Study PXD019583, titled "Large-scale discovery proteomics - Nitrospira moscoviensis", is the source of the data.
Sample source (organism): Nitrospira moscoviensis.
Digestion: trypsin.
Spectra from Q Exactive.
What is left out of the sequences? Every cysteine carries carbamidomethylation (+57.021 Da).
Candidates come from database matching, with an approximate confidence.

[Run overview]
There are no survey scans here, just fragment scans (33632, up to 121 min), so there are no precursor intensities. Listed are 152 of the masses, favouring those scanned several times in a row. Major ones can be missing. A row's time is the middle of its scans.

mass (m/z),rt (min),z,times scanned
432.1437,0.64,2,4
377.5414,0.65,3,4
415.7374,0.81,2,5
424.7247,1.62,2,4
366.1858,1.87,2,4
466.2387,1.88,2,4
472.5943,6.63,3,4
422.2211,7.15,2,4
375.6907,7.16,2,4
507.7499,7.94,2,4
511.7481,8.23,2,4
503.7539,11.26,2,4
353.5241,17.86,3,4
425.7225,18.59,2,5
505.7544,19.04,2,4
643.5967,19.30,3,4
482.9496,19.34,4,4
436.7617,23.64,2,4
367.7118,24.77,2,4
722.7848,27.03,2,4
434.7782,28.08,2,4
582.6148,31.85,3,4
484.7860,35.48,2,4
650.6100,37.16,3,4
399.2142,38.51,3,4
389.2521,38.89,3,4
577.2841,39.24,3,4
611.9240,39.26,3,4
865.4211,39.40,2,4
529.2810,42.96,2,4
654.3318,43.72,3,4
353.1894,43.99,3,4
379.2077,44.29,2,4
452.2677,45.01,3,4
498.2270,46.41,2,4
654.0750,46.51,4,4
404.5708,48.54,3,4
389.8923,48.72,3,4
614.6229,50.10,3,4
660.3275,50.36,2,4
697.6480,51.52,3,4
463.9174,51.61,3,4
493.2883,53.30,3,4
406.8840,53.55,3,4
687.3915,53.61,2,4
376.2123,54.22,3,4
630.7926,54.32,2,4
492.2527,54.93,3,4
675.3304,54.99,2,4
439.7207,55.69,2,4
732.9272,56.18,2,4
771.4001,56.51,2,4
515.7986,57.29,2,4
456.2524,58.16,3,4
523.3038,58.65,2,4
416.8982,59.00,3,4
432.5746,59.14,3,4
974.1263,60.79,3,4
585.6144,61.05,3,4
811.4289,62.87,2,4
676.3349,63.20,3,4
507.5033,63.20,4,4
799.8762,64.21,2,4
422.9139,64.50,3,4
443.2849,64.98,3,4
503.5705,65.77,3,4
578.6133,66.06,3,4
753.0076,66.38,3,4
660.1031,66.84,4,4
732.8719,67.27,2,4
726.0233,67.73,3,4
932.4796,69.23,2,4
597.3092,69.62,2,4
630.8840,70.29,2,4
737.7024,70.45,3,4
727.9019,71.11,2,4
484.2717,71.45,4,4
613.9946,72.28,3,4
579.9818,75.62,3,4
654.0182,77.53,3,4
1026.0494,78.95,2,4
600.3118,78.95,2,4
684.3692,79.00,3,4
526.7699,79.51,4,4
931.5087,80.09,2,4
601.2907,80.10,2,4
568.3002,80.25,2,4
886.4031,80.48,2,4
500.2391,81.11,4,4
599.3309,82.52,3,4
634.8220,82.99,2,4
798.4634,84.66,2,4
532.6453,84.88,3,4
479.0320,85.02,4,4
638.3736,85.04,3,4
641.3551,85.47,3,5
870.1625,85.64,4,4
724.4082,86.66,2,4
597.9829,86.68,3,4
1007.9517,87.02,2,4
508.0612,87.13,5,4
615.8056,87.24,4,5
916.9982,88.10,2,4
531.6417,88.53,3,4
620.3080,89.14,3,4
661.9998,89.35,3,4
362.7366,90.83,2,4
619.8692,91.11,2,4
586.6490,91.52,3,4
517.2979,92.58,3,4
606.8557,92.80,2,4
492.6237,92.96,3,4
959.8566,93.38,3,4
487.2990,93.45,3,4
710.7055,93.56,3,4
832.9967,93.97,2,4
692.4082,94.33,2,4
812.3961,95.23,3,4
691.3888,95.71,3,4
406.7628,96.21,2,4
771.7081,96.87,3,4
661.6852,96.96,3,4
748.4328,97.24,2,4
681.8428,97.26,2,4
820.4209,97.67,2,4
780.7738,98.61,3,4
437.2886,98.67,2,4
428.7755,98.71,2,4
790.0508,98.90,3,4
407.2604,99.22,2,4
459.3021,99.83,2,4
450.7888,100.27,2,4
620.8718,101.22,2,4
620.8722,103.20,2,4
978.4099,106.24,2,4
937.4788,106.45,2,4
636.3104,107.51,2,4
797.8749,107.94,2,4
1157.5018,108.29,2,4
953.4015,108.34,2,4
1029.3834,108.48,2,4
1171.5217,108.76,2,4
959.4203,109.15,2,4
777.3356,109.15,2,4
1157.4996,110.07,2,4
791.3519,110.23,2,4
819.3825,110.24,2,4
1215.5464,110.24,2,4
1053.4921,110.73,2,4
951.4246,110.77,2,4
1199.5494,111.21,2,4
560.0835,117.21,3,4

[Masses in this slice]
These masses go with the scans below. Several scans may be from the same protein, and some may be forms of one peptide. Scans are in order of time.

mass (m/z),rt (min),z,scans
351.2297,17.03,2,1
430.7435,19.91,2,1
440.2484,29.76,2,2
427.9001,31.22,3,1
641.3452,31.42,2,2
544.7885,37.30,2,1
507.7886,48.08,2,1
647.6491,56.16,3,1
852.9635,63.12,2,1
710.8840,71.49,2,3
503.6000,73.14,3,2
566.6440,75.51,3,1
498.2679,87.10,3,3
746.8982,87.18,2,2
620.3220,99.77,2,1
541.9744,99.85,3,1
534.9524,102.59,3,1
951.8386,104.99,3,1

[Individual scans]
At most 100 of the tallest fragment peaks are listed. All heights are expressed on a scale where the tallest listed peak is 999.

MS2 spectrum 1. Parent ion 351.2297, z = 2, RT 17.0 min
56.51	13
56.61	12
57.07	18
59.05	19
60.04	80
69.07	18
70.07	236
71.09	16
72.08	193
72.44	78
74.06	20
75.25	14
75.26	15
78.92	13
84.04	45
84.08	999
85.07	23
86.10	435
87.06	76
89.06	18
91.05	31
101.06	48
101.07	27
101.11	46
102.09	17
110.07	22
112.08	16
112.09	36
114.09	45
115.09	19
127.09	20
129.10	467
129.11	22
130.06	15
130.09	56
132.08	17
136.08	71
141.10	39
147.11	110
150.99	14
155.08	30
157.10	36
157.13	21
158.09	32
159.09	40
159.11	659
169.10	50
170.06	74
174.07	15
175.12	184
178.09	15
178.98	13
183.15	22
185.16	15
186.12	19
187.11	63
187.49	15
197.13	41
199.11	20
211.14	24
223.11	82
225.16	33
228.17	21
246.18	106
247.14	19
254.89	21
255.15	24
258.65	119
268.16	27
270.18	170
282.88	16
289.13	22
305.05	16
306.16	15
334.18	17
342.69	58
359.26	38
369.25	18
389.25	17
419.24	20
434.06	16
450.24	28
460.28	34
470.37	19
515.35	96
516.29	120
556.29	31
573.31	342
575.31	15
Peaks accounted for: 147.11 -> y1 +K, 246.18 -> y2 +V, 359.26 -> y3 +I, 515.35 -> y5 +GV, 187.11 -> b2 +SV, 129.10 -> y1-18, 130.09 -> y1-17, 228.17 -> y2-18, 169.10 -> b2-18, 60.04 -> a1, 159.11 -> a2, 270.18 -> int GVI, 369.25 -> int VGVI, 72.08 -> immonium V, 84.08 -> immonium K-17, 86.10 -> immonium L/I, 101.11 -> immonium K
Proposed peptides:
1) SVGVIVK (confidence 0.90)

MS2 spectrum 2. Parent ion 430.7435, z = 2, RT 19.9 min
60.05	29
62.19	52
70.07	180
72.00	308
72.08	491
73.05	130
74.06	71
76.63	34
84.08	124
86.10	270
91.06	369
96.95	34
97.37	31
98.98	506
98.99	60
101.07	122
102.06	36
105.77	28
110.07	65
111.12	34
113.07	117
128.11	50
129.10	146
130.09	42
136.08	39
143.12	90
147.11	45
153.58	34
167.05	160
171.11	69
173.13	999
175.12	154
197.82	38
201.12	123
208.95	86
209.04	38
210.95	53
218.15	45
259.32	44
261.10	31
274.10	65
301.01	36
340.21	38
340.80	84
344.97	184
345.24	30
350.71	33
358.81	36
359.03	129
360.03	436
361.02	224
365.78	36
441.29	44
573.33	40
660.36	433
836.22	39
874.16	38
Peaks accounted for: 175.12 -> y1 +R, 573.33 -> y5, 660.36 -> y6 +S, 201.12 -> b2 +VT, 441.29 -> y4-17, 173.13 -> a2, 60.05 -> immonium S, 72.08 -> immonium V, 74.06 -> immonium T, 86.10 -> immonium L/I
Proposed peptides:
1) VTSDGLLR (confidence 0.35)
2) TVSGEVLR (confidence 0.25)

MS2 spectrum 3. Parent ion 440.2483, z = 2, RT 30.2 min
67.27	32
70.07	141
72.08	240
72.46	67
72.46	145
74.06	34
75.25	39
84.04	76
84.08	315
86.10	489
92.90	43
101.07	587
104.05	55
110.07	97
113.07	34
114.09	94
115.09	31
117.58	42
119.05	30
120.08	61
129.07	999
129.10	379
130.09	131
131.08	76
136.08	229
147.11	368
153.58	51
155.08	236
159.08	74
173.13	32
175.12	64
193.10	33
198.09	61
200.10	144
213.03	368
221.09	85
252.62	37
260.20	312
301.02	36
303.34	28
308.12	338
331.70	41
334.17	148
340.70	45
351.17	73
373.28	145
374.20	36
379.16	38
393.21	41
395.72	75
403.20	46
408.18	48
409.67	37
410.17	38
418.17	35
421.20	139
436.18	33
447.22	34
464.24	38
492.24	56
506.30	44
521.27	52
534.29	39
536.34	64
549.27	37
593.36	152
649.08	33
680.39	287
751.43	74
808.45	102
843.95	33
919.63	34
Peaks accounted for: 147.11 -> y1 +K, 260.20 -> y2 +L, 373.28 -> y3 +L, 536.34 -> y4 +Y, 593.36 -> y5 +G, 680.39 -> y6 +S, 340.70 -> y6^2, 751.43 -> y7 +A, 808.45 -> y8 +G, 129.07 -> b2 +AG, 200.10 -> b3 +A, 129.10 -> y1-18, 130.09 -> y1-17, 331.70 -> y6-18^2, 395.72 -> y8-18^2, 101.07 -> a2, 131.08 -> int AS-28, 159.08 -> int AS, 193.10 -> int GY-28, 221.09 -> int GY, 308.12 -> int SGY, 334.17 -> int GYL, 379.16 -> int ASGY, 421.20 -> int SGYL, 84.08 -> immonium K-17, 86.10 -> immonium L/I, 136.08 -> immonium Y
Proposed peptides:
1) AGASGYLLK (confidence 0.99)

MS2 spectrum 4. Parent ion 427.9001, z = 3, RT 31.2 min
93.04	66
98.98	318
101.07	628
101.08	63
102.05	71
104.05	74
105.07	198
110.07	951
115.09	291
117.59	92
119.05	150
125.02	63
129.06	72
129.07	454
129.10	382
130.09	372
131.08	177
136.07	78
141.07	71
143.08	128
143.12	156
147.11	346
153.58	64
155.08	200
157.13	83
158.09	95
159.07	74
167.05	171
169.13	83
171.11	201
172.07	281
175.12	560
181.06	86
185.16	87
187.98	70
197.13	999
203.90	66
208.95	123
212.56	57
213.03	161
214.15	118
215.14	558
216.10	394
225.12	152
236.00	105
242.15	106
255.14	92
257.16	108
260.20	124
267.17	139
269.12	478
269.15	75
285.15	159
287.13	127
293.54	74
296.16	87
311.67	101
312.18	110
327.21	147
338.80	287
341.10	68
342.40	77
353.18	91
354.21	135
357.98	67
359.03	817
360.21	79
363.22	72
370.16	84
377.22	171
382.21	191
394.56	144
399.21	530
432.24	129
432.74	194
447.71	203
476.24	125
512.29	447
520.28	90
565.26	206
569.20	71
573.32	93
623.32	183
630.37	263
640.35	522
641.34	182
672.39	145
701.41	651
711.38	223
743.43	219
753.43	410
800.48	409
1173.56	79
Peaks accounted for: 175.12 -> y1 +R, 312.18 -> y2 +H, 399.21 -> y3 +S, 512.29 -> y4 +L, 640.35 -> y5 +Q, 753.43 -> y6 +L, 377.22 -> y6^2, 158.09 -> y1-17, 623.32 -> y5-17, 311.67 -> y5-18^2, 432.24 -> y7-18^2, 225.12 -> b2-18, 296.16 -> b3-18, 102.05 -> a1, 215.14 -> a2, 641.34 -> parent^2, 269.12 -> int ASQ-18, 287.13 -> int ASQ, 101.07 -> immonium Q, 110.07 -> immonium H
Proposed peptides:
1) EIASQLQLSHR (confidence 0.99)

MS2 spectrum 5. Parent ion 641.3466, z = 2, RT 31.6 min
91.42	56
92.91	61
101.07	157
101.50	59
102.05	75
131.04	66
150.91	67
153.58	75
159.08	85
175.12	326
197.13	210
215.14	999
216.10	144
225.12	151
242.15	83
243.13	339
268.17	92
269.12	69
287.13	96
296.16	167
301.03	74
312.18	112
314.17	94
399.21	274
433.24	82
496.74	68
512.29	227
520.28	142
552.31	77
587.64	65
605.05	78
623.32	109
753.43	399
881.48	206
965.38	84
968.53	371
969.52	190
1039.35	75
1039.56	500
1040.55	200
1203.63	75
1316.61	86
Same neutral mass as scan 4, in a different charge state and at about the same time. The peaks in common include scan 4's y1, y2, y3, y4 and y6.
Peaks accounted for: 175.12 -> y1 +R, 312.18 -> y2 +H, 399.21 -> y3 +S, 512.29 -> y4 +L, 753.43 -> y6 +LQ, 968.53 -> y8 +SQ, 1039.56 -> y9 +A, 520.28 -> y9^2, 243.13 -> b2 +EI, 314.17 -> b3 +A, 623.32 -> y5-17, 225.12 -> b2-18, 296.16 -> b3-18, 102.05 -> a1, 215.14 -> a2, 159.08 -> int AS, 216.10 -> int SQ, 242.15 -> int QL, 269.12 -> int ASQ-18, 287.13 -> int ASQ, 101.07 -> immonium Q
Proposed peptides:
1) EIASQLQLSHR (confidence 0.99)

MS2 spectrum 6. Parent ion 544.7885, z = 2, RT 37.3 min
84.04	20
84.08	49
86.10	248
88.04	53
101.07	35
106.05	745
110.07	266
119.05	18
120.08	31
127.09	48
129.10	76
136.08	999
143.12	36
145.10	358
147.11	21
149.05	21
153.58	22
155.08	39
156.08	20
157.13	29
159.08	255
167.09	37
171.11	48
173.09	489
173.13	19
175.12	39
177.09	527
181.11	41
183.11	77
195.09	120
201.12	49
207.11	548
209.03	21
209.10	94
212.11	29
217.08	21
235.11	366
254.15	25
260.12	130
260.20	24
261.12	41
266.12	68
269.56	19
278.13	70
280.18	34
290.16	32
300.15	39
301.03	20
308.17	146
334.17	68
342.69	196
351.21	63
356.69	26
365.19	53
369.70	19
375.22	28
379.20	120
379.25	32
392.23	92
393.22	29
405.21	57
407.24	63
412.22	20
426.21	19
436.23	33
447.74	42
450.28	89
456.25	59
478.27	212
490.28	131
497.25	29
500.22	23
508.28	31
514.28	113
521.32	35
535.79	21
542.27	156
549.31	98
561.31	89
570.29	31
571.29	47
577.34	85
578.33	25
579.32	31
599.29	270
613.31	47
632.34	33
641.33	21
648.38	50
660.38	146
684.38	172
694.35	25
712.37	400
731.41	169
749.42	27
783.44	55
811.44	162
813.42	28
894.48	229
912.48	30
Peaks accounted for: 106.05 -> y1 +S, 177.09 -> y2 +A, 278.13 -> y3 +T, 684.38 -> y7, 235.11 -> b2 +YA, 334.17 -> b3 +V, 405.21 -> b4 +A, 542.27 -> b5 +H, 599.29 -> b6 +G, 300.15 -> b6^2, 712.37 -> b7 +L, 356.69 -> b7^2, 811.44 -> b8 +V, 912.48 -> b9 +T, 88.04 -> y1-18, 159.08 -> y2-18, 260.12 -> y3-18, 894.48 -> b9-18, 447.74 -> b9-18^2, 207.11 -> a2, 514.28 -> a5, 571.29 -> a6, 535.79 -> parent-18^2, 143.12 -> int AV-28, 145.10 -> int TA-28, 155.08 -> int TA-18, 167.09 -> int HG-28, 171.11 -> int AV, 173.09 -> int TA, 173.13 -> int VT-28, 181.11 -> int AH-28, 183.11 -> int VT-18, 195.09 -> int HG, 201.12 -> int VT, 209.10 -> int AH, 266.12 -> int AHG, 308.17 -> int VAH, 365.19 -> int VAHG, 407.24 -> int HGLV, 86.10 -> immonium L/I, 110.07 -> immonium H, 136.08 -> immonium Y
Proposed peptides:
1) YAVAHGLVTAS (confidence 0.99)

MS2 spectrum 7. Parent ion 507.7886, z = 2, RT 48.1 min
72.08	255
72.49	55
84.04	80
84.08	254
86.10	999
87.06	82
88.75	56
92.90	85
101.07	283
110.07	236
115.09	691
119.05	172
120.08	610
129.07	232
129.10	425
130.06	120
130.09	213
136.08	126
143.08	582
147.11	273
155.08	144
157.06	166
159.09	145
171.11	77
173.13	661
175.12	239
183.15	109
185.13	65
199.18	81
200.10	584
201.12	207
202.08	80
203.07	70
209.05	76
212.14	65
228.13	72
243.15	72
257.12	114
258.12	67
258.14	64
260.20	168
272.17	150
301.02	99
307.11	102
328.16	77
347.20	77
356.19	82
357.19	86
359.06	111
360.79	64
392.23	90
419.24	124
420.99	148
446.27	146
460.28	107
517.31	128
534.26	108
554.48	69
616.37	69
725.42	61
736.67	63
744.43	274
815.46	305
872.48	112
Peaks accounted for: 147.11 -> y1 +K, 260.20 -> y2 +L, 446.27 -> y3 +W, 517.31 -> y4 +A, 616.37 -> y5 +V, 744.43 -> y7 +GA, 815.46 -> y8 +A, 872.48 -> y9 +G, 143.08 -> b2 +AA, 200.10 -> b3 +G, 328.16 -> b5 +AG, 129.10 -> y1-18, 130.09 -> y1-17, 115.09 -> a2, 101.07 -> int AG-28, 129.07 -> int AG, 171.11 -> int AV, 228.13 -> int GAV, 257.12 -> int AGAG, 258.12 -> int AW, 357.19 -> int VAW, 72.08 -> immonium V, 84.08 -> immonium K-17, 86.10 -> immonium L/I, 159.09 -> immonium W
Proposed peptides:
1) AAGAGAVAWLK (confidence 0.99)

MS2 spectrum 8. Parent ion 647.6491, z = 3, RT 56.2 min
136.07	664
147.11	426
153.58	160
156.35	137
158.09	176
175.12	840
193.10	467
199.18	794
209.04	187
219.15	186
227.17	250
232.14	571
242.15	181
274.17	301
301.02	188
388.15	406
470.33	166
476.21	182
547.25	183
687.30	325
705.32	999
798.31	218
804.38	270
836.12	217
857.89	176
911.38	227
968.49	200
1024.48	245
Peaks accounted for: 175.12 -> y1 +R, 232.14 -> y2 +G, 476.21 -> y4 +ED, 547.25 -> y5 +A, 705.32 -> y7 +GT, 804.38 -> y8 +V, 857.89 -> y15^2, 227.17 -> b2 +LL, 1024.48 -> b8, 158.09 -> y1-17, 687.30 -> y7-18, 199.18 -> a2
Proposed peptides:
1) LLLEEHCELVGTAEDGR (confidence 0.99)

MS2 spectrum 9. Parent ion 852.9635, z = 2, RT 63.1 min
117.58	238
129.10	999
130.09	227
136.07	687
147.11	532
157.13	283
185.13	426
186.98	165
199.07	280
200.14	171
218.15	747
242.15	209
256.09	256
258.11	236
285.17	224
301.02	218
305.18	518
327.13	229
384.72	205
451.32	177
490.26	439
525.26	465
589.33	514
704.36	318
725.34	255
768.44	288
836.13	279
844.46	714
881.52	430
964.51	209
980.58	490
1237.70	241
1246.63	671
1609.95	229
Peaks accounted for: 147.11 -> y1 +K, 218.15 -> y2 +A, 305.18 -> y3 +S, 525.26 -> y5 +GY, 725.34 -> y7 +AE, 285.17 -> b2 +QR, 768.44 -> b6, 881.52 -> b7 +L, 980.58 -> b8 +V, 1237.70 -> b11 +AEG, 129.10 -> y1-18, 130.09 -> y1-17, 200.14 -> y2-18, 844.46 -> parent-17^2, 258.11 -> int AEG, 136.07 -> immonium Y
Proposed peptides:
1) QREILQLVAEGYSAK (confidence 0.99)
Probable second peptide in the scan: LAGSEPANFLDVGGGATK (2+, m/z 852.43): 185.13 -> b2, 242.15 -> b3, 490.26 -> y6, 589.33 -> y7, 704.36 -> y8, 964.51 -> y10, 1246.63 -> y13

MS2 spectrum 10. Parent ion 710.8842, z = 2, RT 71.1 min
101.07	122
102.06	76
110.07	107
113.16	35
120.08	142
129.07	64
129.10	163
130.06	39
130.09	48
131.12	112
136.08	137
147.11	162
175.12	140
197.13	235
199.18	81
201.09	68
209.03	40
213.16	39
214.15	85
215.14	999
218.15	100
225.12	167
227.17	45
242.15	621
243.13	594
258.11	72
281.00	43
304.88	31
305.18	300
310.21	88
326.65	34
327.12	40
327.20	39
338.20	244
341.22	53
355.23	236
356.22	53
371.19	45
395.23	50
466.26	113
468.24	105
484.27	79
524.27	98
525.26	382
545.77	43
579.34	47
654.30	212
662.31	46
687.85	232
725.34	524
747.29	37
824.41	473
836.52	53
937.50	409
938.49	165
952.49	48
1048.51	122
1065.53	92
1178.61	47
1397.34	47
Compared with scan 9, this peptide measures about 284.16 Da lighter. Recurring here: that scan's y1, y2, y3, y5 and y7. Moved by the same mass: scan 9's b6 to 484.27 (b4 here).
Peaks accounted for: 147.11 -> y1 +K, 218.15 -> y2 +A, 305.18 -> y3 +S, 468.24 -> y4 +Y, 525.26 -> y5 +G, 654.30 -> y6 +E, 725.34 -> y7 +A, 824.41 -> y8 +V, 937.50 -> y9 +L, 243.13 -> b2 +EI, 484.27 -> b4 +LQ, 129.10 -> y1-18, 130.09 -> y1-17, 524.27 -> y10-18^2, 225.12 -> b2-18, 338.20 -> b3-18, 466.26 -> b4-18, 102.06 -> a1, 215.14 -> a2, 199.18 -> int IL-28, 201.09 -> int AE, 213.16 -> int LV, 214.15 -> int LQ-28, 227.17 -> int IL, 242.15 -> int LQ, 258.11 -> int AEG, 341.22 -> int QLV, 355.23 -> int ILQ, 101.07 -> immonium Q, 136.08 -> immonium Y
Proposed peptides:
1) EILQLVAEGYSAK (confidence 0.99)

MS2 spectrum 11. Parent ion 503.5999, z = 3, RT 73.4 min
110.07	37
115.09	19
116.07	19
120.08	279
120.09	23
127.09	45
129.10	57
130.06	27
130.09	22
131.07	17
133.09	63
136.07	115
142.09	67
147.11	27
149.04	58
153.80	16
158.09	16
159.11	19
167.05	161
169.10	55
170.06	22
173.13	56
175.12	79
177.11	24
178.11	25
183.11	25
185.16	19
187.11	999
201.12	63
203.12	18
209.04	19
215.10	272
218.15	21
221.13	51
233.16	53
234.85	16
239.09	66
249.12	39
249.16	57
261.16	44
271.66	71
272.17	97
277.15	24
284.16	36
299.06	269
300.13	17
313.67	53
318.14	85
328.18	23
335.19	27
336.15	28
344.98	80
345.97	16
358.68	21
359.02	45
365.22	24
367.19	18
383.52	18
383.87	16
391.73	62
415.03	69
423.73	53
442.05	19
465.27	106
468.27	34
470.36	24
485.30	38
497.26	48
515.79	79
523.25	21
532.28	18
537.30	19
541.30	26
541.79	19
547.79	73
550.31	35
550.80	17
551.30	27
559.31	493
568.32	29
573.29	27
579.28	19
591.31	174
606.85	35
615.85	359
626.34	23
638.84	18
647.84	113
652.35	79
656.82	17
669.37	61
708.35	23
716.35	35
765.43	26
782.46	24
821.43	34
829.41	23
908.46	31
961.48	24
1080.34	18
Peaks accounted for: 175.12 -> y1 +R, 272.17 -> y2 +P, 485.30 -> y4 +GR, 367.19 -> y6^2 +TM(+15.99), 423.73 -> y7^2 +L, 497.26 -> y8^2 +F, 547.79 -> y9^2 +T, 591.31 -> y10^2 +S, 647.84 -> y11^2 +I, 215.10 -> b2 +DV, 328.18 -> b3 +I, 158.09 -> y1-17, 468.27 -> y4-17, 669.37 -> y6-64, 716.35 -> y6-17, 335.19 -> y6-64^2, 358.68 -> y6-17^2, 782.46 -> y7-64, 391.73 -> y7-64^2, 465.27 -> y8-64^2, 515.79 -> y9-64^2, 559.31 -> y10-64^2, 615.85 -> y11-64^2, 638.84 -> y11-18^2, 187.11 -> a2, 318.14 -> int STF-18, 336.15 -> int STF, 120.08 -> immonium F
Proposed peptides:
1) DVISTFLTM(+15.99)GRPR (confidence 0.99)

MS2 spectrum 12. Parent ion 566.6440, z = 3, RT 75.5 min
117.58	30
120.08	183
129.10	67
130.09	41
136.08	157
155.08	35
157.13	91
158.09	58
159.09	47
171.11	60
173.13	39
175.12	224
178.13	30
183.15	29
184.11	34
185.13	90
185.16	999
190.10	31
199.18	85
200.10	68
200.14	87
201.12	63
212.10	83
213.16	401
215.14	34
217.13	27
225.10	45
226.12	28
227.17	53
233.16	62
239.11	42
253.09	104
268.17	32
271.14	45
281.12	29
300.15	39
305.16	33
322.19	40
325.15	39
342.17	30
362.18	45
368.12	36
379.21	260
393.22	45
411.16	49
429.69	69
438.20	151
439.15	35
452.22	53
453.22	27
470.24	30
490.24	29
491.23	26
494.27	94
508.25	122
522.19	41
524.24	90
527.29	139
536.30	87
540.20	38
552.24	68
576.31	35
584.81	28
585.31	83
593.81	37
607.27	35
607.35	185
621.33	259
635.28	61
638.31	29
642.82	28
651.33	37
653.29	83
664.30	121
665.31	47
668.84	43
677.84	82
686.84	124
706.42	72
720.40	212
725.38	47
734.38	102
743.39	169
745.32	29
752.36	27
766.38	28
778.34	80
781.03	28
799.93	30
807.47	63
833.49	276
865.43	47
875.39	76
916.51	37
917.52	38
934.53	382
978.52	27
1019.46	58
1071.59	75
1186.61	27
Peaks accounted for: 175.12 -> y1 +R, 322.19 -> y2 +F, 379.21 -> y3 +G, 508.25 -> y4 +E, 621.33 -> y5 +L, 720.40 -> y6 +V, 833.49 -> y7 +L, 934.53 -> y8 +T, 1071.59 -> y9 +H, 536.30 -> y9^2, 1186.61 -> y10 +D, 593.81 -> y10^2, 651.33 -> y11^2 +D, 686.84 -> y12^2 +A, 743.39 -> y13^2 +L, 799.93 -> y14^2 +L, 213.16 -> b2 +VL, 865.43 -> b8, 978.52 -> b9 +L, 158.09 -> y1-17, 305.16 -> y2-17, 362.18 -> y3-17, 490.24 -> y4-18, 491.23 -> y4-17, 916.51 -> y8-18, 527.29 -> y9-18^2, 642.82 -> y11-17^2, 677.84 -> y12-18^2, 734.38 -> y13-18^2, 185.16 -> a2, 157.13 -> int LA-28, 185.13 -> int LA, 199.18 -> int LL-28, 215.14 -> int TL, 225.10 -> int DH-28, 227.17 -> int LL, 239.11 -> int HT, 253.09 -> int DH, 300.15 -> int LAD, 368.12 -> int DDH, 439.15 -> int ADDH, 120.08 -> immonium F, 917.52 -> y8-18 isotope
Proposed peptides:
1) VLLADDHTLVLEGFR (confidence 0.99)

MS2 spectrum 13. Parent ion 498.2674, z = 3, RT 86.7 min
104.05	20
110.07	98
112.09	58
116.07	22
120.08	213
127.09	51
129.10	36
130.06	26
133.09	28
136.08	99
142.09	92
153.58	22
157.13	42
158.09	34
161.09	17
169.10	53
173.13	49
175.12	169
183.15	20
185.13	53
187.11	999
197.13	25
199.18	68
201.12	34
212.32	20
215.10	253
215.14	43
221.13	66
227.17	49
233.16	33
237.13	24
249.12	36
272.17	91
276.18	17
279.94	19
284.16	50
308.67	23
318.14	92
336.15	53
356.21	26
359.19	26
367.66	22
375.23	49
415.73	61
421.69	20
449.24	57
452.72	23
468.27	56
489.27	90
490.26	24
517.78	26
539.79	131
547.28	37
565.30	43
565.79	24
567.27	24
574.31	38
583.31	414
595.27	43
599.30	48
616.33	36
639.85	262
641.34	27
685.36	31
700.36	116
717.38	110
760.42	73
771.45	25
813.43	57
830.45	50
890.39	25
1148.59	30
Against scan 11, the neutral mass is about 16.00 Da lighter. Recurring here: that scan's b2, y1 and y2. Shifted by that mass, divided by the ion's charge: that scan's y6^2 to 359.19, y7^2 to 415.73, y8^2 to 489.27, y9^2 to 539.79, y10^2 to 583.31.
Peaks accounted for: 175.12 -> y1 +R, 272.17 -> y2 +P, 616.33 -> y5 +MGR, 308.67 -> y5^2, 717.38 -> y6 +T, 359.19 -> y6^2, 415.73 -> y7^2 +L, 489.27 -> y8^2 +F, 539.79 -> y9^2 +T, 583.31 -> y10^2 +S, 639.85 -> y11^2 +I, 215.10 -> b2 +DV, 158.09 -> y1-17, 468.27 -> y4-17, 599.30 -> y5-17, 700.36 -> y6-17, 813.43 -> y7-17, 1148.59 -> y10-17, 574.31 -> y10-18^2, 187.11 -> a2, 173.13 -> int IS-28, 197.13 -> int LT-18, 201.12 -> int IS, 215.14 -> int LT, 221.13 -> int TF-28, 249.12 -> int TF, 318.14 -> int STF-18, 336.15 -> int STF, 104.05 -> immonium M, 112.09 -> immonium R-17, 120.08 -> immonium F
Proposed peptides:
1) DVISTFLTMGRPR (confidence 0.99)

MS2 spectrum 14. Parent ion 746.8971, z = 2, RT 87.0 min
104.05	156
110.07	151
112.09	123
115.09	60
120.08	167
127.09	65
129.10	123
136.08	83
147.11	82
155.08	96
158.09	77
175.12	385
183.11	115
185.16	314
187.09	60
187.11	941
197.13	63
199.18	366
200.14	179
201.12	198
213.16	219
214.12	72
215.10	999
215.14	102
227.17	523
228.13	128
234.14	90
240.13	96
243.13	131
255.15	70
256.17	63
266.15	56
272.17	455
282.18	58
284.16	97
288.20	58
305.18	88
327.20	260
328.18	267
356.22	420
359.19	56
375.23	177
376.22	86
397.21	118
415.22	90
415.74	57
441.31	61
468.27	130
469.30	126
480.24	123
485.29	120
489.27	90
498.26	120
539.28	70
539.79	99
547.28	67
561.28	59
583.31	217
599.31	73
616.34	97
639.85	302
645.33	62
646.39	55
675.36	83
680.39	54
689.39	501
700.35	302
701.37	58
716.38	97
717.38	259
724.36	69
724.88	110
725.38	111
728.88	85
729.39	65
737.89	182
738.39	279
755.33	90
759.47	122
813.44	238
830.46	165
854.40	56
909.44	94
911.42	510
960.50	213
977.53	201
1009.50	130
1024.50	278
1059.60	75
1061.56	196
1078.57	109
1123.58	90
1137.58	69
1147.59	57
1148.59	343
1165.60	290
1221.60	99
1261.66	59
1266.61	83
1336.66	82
Same neutral mass as scan 13, in a different charge state and at about the same time. Recurring here: scan 13's y5, y6, y6^2, y7^2, y8^2, y9^2, y10^2 and y11^2.
Peaks accounted for: 175.12 -> y1 +R, 272.17 -> y2 +P, 485.29 -> y4 +GR, 616.34 -> y5 +M, 717.38 -> y6 +T, 359.19 -> y6^2, 830.46 -> y7 +L, 415.74 -> y7^2, 977.53 -> y8 +F, 489.27 -> y8^2, 1078.57 -> y9 +T, 539.79 -> y9^2, 1165.60 -> y10 +S, 583.31 -> y10^2, 639.85 -> y11^2 +I, 689.39 -> y12^2 +V, 215.10 -> b2 +DV, 328.18 -> b3 +I, 415.22 -> b4 +S, 158.09 -> y1-17, 255.15 -> y2-17, 468.27 -> y4-17, 599.31 -> y5-17, 700.35 -> y6-17, 813.44 -> y7-17, 960.50 -> y8-17, 1061.56 -> y9-17, 1147.59 -> y10-18, 1148.59 -> y10-17, 1261.66 -> y11-17, 397.21 -> b4-18, 498.26 -> b5-18, 645.33 -> b6-18, 187.11 -> a2, 737.89 -> parent-18^2, 738.39 -> parent-17^2, 183.11 -> int IS-18, 197.13 -> int LT-18, 201.12 -> int IS, 215.14 -> int LT, 104.05 -> immonium M, 112.09 -> immonium R-17, 120.08 -> immonium F
Proposed peptides:
1) DVISTFLTMGRPR (confidence 0.99)
Probable second peptide in the scan: IVNIASVVGVMGNAGQANYAASK (3+, m/z 745.39): 147.11 -> y1, 213.16 -> b2, 234.14 -> y2, 305.18 -> y3, 327.20 -> b3, 539.28 -> y5, 724.36 -> y7, 909.44 -> y9

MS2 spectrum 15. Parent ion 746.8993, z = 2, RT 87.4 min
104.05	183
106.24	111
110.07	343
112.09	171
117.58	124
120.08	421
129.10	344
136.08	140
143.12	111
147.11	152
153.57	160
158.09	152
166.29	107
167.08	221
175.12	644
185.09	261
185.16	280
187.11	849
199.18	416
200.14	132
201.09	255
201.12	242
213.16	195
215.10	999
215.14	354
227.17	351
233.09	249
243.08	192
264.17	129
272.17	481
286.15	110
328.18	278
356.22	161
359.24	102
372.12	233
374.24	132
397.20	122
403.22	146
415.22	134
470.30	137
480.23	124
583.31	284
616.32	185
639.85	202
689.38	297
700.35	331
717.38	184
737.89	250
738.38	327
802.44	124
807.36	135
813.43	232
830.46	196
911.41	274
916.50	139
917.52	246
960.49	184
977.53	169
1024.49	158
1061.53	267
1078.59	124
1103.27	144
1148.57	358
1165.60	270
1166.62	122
Same neutral mass as scan 13, at another charge. The peaks in common include that scan's b2, y1, y2, y6, y10^2 and y11^2.
Peaks accounted for: 175.12 -> y1 +R, 272.17 -> y2 +P, 717.38 -> y6, 830.46 -> y7 +L, 977.53 -> y8 +F, 1078.59 -> y9 +T, 1165.60 -> y10 +S, 583.31 -> y10^2, 639.85 -> y11^2 +I, 689.38 -> y12^2 +V, 215.10 -> b2 +DV, 328.18 -> b3 +I, 415.22 -> b4 +S, 158.09 -> y1-17, 700.35 -> y6-17, 397.20 -> b4-18, 187.11 -> a2, 737.89 -> parent-18^2, 738.38 -> parent-17^2, 185.16 -> int VI-28, 201.12 -> int IS, 213.16 -> int VI, 215.14 -> int LT, 233.09 -> int TM, 104.05 -> immonium M, 112.09 -> immonium R-17, 120.08 -> immonium F
Proposed peptides:
1) DVISTFLTMGRPR (confidence 0.99)

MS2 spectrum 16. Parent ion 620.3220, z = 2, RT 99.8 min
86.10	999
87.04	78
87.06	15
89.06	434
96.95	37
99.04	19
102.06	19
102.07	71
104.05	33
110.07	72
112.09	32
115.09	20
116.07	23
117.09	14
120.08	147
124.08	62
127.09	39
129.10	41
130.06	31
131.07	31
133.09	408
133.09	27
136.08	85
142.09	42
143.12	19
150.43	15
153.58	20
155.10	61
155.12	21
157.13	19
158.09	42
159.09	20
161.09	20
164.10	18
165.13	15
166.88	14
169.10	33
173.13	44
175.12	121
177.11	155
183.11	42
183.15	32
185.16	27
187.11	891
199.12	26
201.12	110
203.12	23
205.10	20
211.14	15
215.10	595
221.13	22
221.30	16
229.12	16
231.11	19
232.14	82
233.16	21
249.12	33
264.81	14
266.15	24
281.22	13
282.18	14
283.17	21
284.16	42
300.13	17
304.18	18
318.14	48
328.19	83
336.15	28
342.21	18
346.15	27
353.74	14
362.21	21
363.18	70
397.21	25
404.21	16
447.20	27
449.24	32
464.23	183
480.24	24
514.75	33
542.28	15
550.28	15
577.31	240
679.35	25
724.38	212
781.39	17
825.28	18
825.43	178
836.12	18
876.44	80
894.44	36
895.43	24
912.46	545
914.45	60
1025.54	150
Relative to scan 14, this peptide measures about 253.15 Da lighter. Shared peaks include scan 14's b2, b3 and y1. Moved by the same mass: scan 14's y4 to 232.14 (y2 here), y5 to 363.18 (y3 here), y6 to 464.23 (y4 here), y7 to 577.31 (y5 here), y8 to 724.38 (y6 here).
Peaks accounted for: 175.12 -> y1 +R, 232.14 -> y2 +G, 363.18 -> y3 +M, 464.23 -> y4 +T, 577.31 -> y5 +L, 724.38 -> y6 +F, 825.43 -> y7 +T, 912.46 -> y8 +S, 1025.54 -> y9 +I, 215.10 -> b2 +DV, 328.19 -> b3 +I, 158.09 -> y1-17, 346.15 -> y3-17, 447.20 -> y4-17, 404.21 -> y7-18^2, 894.44 -> y8-18, 895.43 -> y8-17, 397.21 -> b4-18, 187.11 -> a2, 173.13 -> int IS-28, 183.11 -> int IS-18, 201.12 -> int IS, 221.13 -> int TF-28, 231.11 -> int TF-18, 249.12 -> int TF, 318.14 -> int STF-18, 336.15 -> int STF, 449.24 -> int ISTF, 86.10 -> immonium L/I, 104.05 -> immonium M, 112.09 -> immonium R-17, 120.08 -> immonium F
Proposed peptides:
1) DVISTFLTMGR (confidence 0.99)

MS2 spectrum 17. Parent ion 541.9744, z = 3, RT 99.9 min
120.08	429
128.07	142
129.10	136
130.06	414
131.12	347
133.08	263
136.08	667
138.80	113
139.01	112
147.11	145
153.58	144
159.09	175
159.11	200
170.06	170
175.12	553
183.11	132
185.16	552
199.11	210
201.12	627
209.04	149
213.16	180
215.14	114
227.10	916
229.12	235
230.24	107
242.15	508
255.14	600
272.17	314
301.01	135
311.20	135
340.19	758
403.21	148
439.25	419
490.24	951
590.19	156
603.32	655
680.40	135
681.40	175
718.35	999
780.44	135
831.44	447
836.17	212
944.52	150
Peaks accounted for: 175.12 -> y1 +R, 272.17 -> y2 +P, 403.21 -> y3 +M, 490.24 -> y4 +S, 603.32 -> y5 +I, 718.35 -> y6 +D, 831.44 -> y7 +L, 944.52 -> y8 +L, 242.15 -> b2 +LQ, 680.40 -> b6, 255.14 -> y2-17, 311.20 -> a3, 340.19 -> int PEL, 439.25 -> int PELV
Proposed peptides:
1) LQPELVLLDISMPR (confidence 0.99)

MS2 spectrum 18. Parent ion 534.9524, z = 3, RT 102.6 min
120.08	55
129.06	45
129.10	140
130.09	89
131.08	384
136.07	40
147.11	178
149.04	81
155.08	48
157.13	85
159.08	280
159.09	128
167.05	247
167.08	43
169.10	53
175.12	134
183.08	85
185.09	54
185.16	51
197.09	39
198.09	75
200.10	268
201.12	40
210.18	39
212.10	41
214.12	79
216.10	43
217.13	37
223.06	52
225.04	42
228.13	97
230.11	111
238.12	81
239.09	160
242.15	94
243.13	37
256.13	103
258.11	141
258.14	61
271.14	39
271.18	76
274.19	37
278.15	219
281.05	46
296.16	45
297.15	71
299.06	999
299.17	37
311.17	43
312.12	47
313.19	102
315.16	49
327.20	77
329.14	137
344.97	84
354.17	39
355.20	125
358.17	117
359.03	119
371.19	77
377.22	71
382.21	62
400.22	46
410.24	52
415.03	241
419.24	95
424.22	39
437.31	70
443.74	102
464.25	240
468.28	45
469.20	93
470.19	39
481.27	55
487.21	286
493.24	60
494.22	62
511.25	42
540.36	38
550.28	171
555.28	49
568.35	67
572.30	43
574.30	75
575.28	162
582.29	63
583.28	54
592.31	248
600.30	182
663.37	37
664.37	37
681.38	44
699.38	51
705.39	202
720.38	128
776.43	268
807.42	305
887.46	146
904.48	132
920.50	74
Peaks accounted for: 147.11 -> y1 +K, 278.15 -> y2 +M, 377.22 -> y3 +V, 464.25 -> y4 +S, 592.31 -> y5 +Q, 705.39 -> y6 +I, 776.43 -> y7 +A, 904.48 -> y8 +Q, 159.08 -> b2 +SA, 230.11 -> b3 +A, 358.17 -> b4 +Q, 487.21 -> b5 +E, 600.30 -> b6 +L, 129.10 -> y1-18, 130.09 -> y1-17, 574.30 -> y5-18, 575.28 -> y5-17, 887.46 -> y8-17, 443.74 -> y8-18^2, 212.10 -> b3-18, 469.20 -> b5-18, 582.29 -> b6-18, 131.08 -> a2, 572.30 -> a6, 271.14 -> int AAQ, 297.15 -> int QSV-18, 299.17 -> int VQA, 313.19 -> int QAI, 315.16 -> int QSV, 329.14 -> int AQE, 371.19 -> int QEL, 400.22 -> int AIQS
Proposed peptides:
1) SAAQELVQAIQSVMK (confidence 0.99)

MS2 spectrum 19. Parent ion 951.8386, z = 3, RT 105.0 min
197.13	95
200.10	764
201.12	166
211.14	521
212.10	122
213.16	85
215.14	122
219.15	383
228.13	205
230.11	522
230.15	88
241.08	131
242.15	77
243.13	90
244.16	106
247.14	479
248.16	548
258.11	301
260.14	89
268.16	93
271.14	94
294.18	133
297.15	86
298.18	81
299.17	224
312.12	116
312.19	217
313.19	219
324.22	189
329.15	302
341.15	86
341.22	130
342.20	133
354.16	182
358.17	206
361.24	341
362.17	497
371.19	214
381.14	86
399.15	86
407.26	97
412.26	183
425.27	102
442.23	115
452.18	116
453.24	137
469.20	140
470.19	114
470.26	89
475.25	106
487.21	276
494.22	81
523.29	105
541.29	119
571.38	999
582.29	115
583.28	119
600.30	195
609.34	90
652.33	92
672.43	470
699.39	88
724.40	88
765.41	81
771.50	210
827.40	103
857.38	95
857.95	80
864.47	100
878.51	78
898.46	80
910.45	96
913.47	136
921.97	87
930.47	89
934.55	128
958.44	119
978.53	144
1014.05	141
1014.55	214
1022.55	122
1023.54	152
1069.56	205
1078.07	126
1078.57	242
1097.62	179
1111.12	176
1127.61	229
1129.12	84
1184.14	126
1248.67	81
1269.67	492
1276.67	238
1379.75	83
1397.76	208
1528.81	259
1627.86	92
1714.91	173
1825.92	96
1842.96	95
Relative to scan 18, this peptide measures about 1250.66 Da heavier. The peaks in common include that scan's b3, b4, b5 and b6. Shifted by that mass: that scan's y1 to 1397.76 (y12 here), y2 to 1528.81 (y13 here), y3 to 1627.86 (y14 here), y4 to 1714.91 (y15 here), y5 to 1842.96 (y16 here).
Peaks accounted for: 248.16 -> y2 +TK, 361.24 -> y3 +I, 571.38 -> y5 +PL, 672.43 -> y6 +T, 771.50 -> y7 +V, 934.55 -> y8 +Y, 1097.62 -> y9 +Y, 1269.67 -> y11 +GD, 1397.76 -> y12 +K, 699.39 -> y12^2, 1528.81 -> y13 +M, 1627.86 -> y14 +V, 1714.91 -> y15 +S, 857.95 -> y15^2, 1842.96 -> y16 +Q, 978.53 -> y17^2 +I, 1014.05 -> y18^2 +A, 1078.07 -> y19^2 +Q, 1127.61 -> y20^2 +V, 1184.14 -> y21^2 +L, 1248.67 -> y22^2 +E, 230.11 -> b3 +SAA, 358.17 -> b4 +Q, 487.21 -> b5 +E, 600.30 -> b6 +L, 898.46 -> b9 +VQA, 230.15 -> y2-18, 1379.75 -> y12-18, 1825.92 -> y16-17, 913.47 -> y16-17^2, 1069.56 -> y19-17^2, 212.10 -> b3-18, 341.15 -> b4-17, 469.20 -> b5-18, 470.19 -> b5-17, 582.29 -> b6-18, 197.13 -> int IT-18, 200.10 -> int AQ, 201.12 -> int VT, 211.14 -> int PL, 213.16 -> int LV, 215.14 -> int IT, 228.13 -> int VQ, 242.15 -> int IQ, 243.13 -> int EL, 258.11 -> int QE, 260.14 -> int MK, 271.14 -> int AAQ, 294.18 -> int TPL-18, 298.18 -> int VTP, 299.17 -> int VQA, 312.19 -> int TPL, 313.19 -> int QAI, 324.22 -> int PLI, 329.15 -> int AQE, 341.22 -> int LVQ, 342.20 -> int ELV, 371.19 -> int QEL, 425.27 -> int TPLI, 442.23 -> int AQEL, 470.26 -> int QELV, 1014.55 -> y18^2 isotope, 1078.57 -> y19^2 isotope
Proposed peptides:
1) SAAQELVQAIQSVMKGDYYVTPLITK (confidence 0.99)

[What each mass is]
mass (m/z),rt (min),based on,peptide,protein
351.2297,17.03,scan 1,SVGVIVK,Putative Oxidoreductase with FAD/NAD(P)-binding domain (A0A0K2GBY1)
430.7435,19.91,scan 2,VTSDGLLR (only a guess),"purL, if the peptide is right"
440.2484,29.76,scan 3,AGASGYLLK,"Response regulator, LuxR family (A0A0K2GIJ7)"
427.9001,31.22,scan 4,EIASQLQLSHR,"Response regulator, LuxR family (A0A0K2GIJ7)"
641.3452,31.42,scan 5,EIASQLQLSHR,"Response regulator, LuxR family (A0A0K2GIJ7)"
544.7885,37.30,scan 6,YAVAHGLVTAS,"Response regulator, LuxR family (A0A0K2GIJ7)"
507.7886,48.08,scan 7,AAGAGAVAWLK,Putative Oxidoreductase with FAD/NAD(P)-binding domain (A0A0K2GBY1)
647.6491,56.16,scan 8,LLLEEHCELVGTAEDGR,"Response regulator, LuxR family (A0A0K2GIJ7)"
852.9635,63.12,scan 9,QREILQLVAEGYSAK,"Response regulator, LuxR family (A0A0K2GIJ7)"
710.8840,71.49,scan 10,EILQLVAEGYSAK,"Response regulator, LuxR family (A0A0K2GIJ7)"
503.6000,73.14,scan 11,DVISTFLTM(+15.99)GRPR,"Response regulator, LuxR family (A0A0K2GIJ7)"
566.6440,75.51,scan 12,VLLADDHTLVLEGFR,"Response regulator, LuxR family (A0A0K2GIJ7)"
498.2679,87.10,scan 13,DVISTFLTMGRPR,"Response regulator, LuxR family (A0A0K2GIJ7)"
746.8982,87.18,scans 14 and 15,DVISTFLTMGRPR,"Response regulator, LuxR family (A0A0K2GIJ7)"
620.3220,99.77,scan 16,DVISTFLTMGR,"Response regulator, LuxR family (A0A0K2GIJ7)"
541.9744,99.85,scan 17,LQPELVLLDISMPR,"Response regulator, LuxR family (A0A0K2GIJ7)"
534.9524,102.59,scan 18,SAAQELVQAIQSVMK,"Response regulator, LuxR family (A0A0K2GIJ7)"
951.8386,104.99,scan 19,SAAQELVQAIQSVMKGDYYVTPLITK,"Response regulator, LuxR family (A0A0K2GIJ7)"

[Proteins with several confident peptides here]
- Scans 1 and 7: 2 peptides of Putative Oxidoreductase with FAD/NAD(P)-binding domain (NITMOv2_2036, A0A0K2GBY1). These scans cover residues 201-207 and 381-391 of its 401 residues.
- Scans 3, 4, 5, 6, 8, 9, 10, 11, 12, 13, 14, 15, 16, 17, 18 and 19: 12 peptides of Response regulator, LuxR family (NITMOv2_4038, A0A0K2GIJ7). These scans cover residues 6-37, 46-59, 96-104, 106-144, 155-180 and 204-214 of its 214 residues.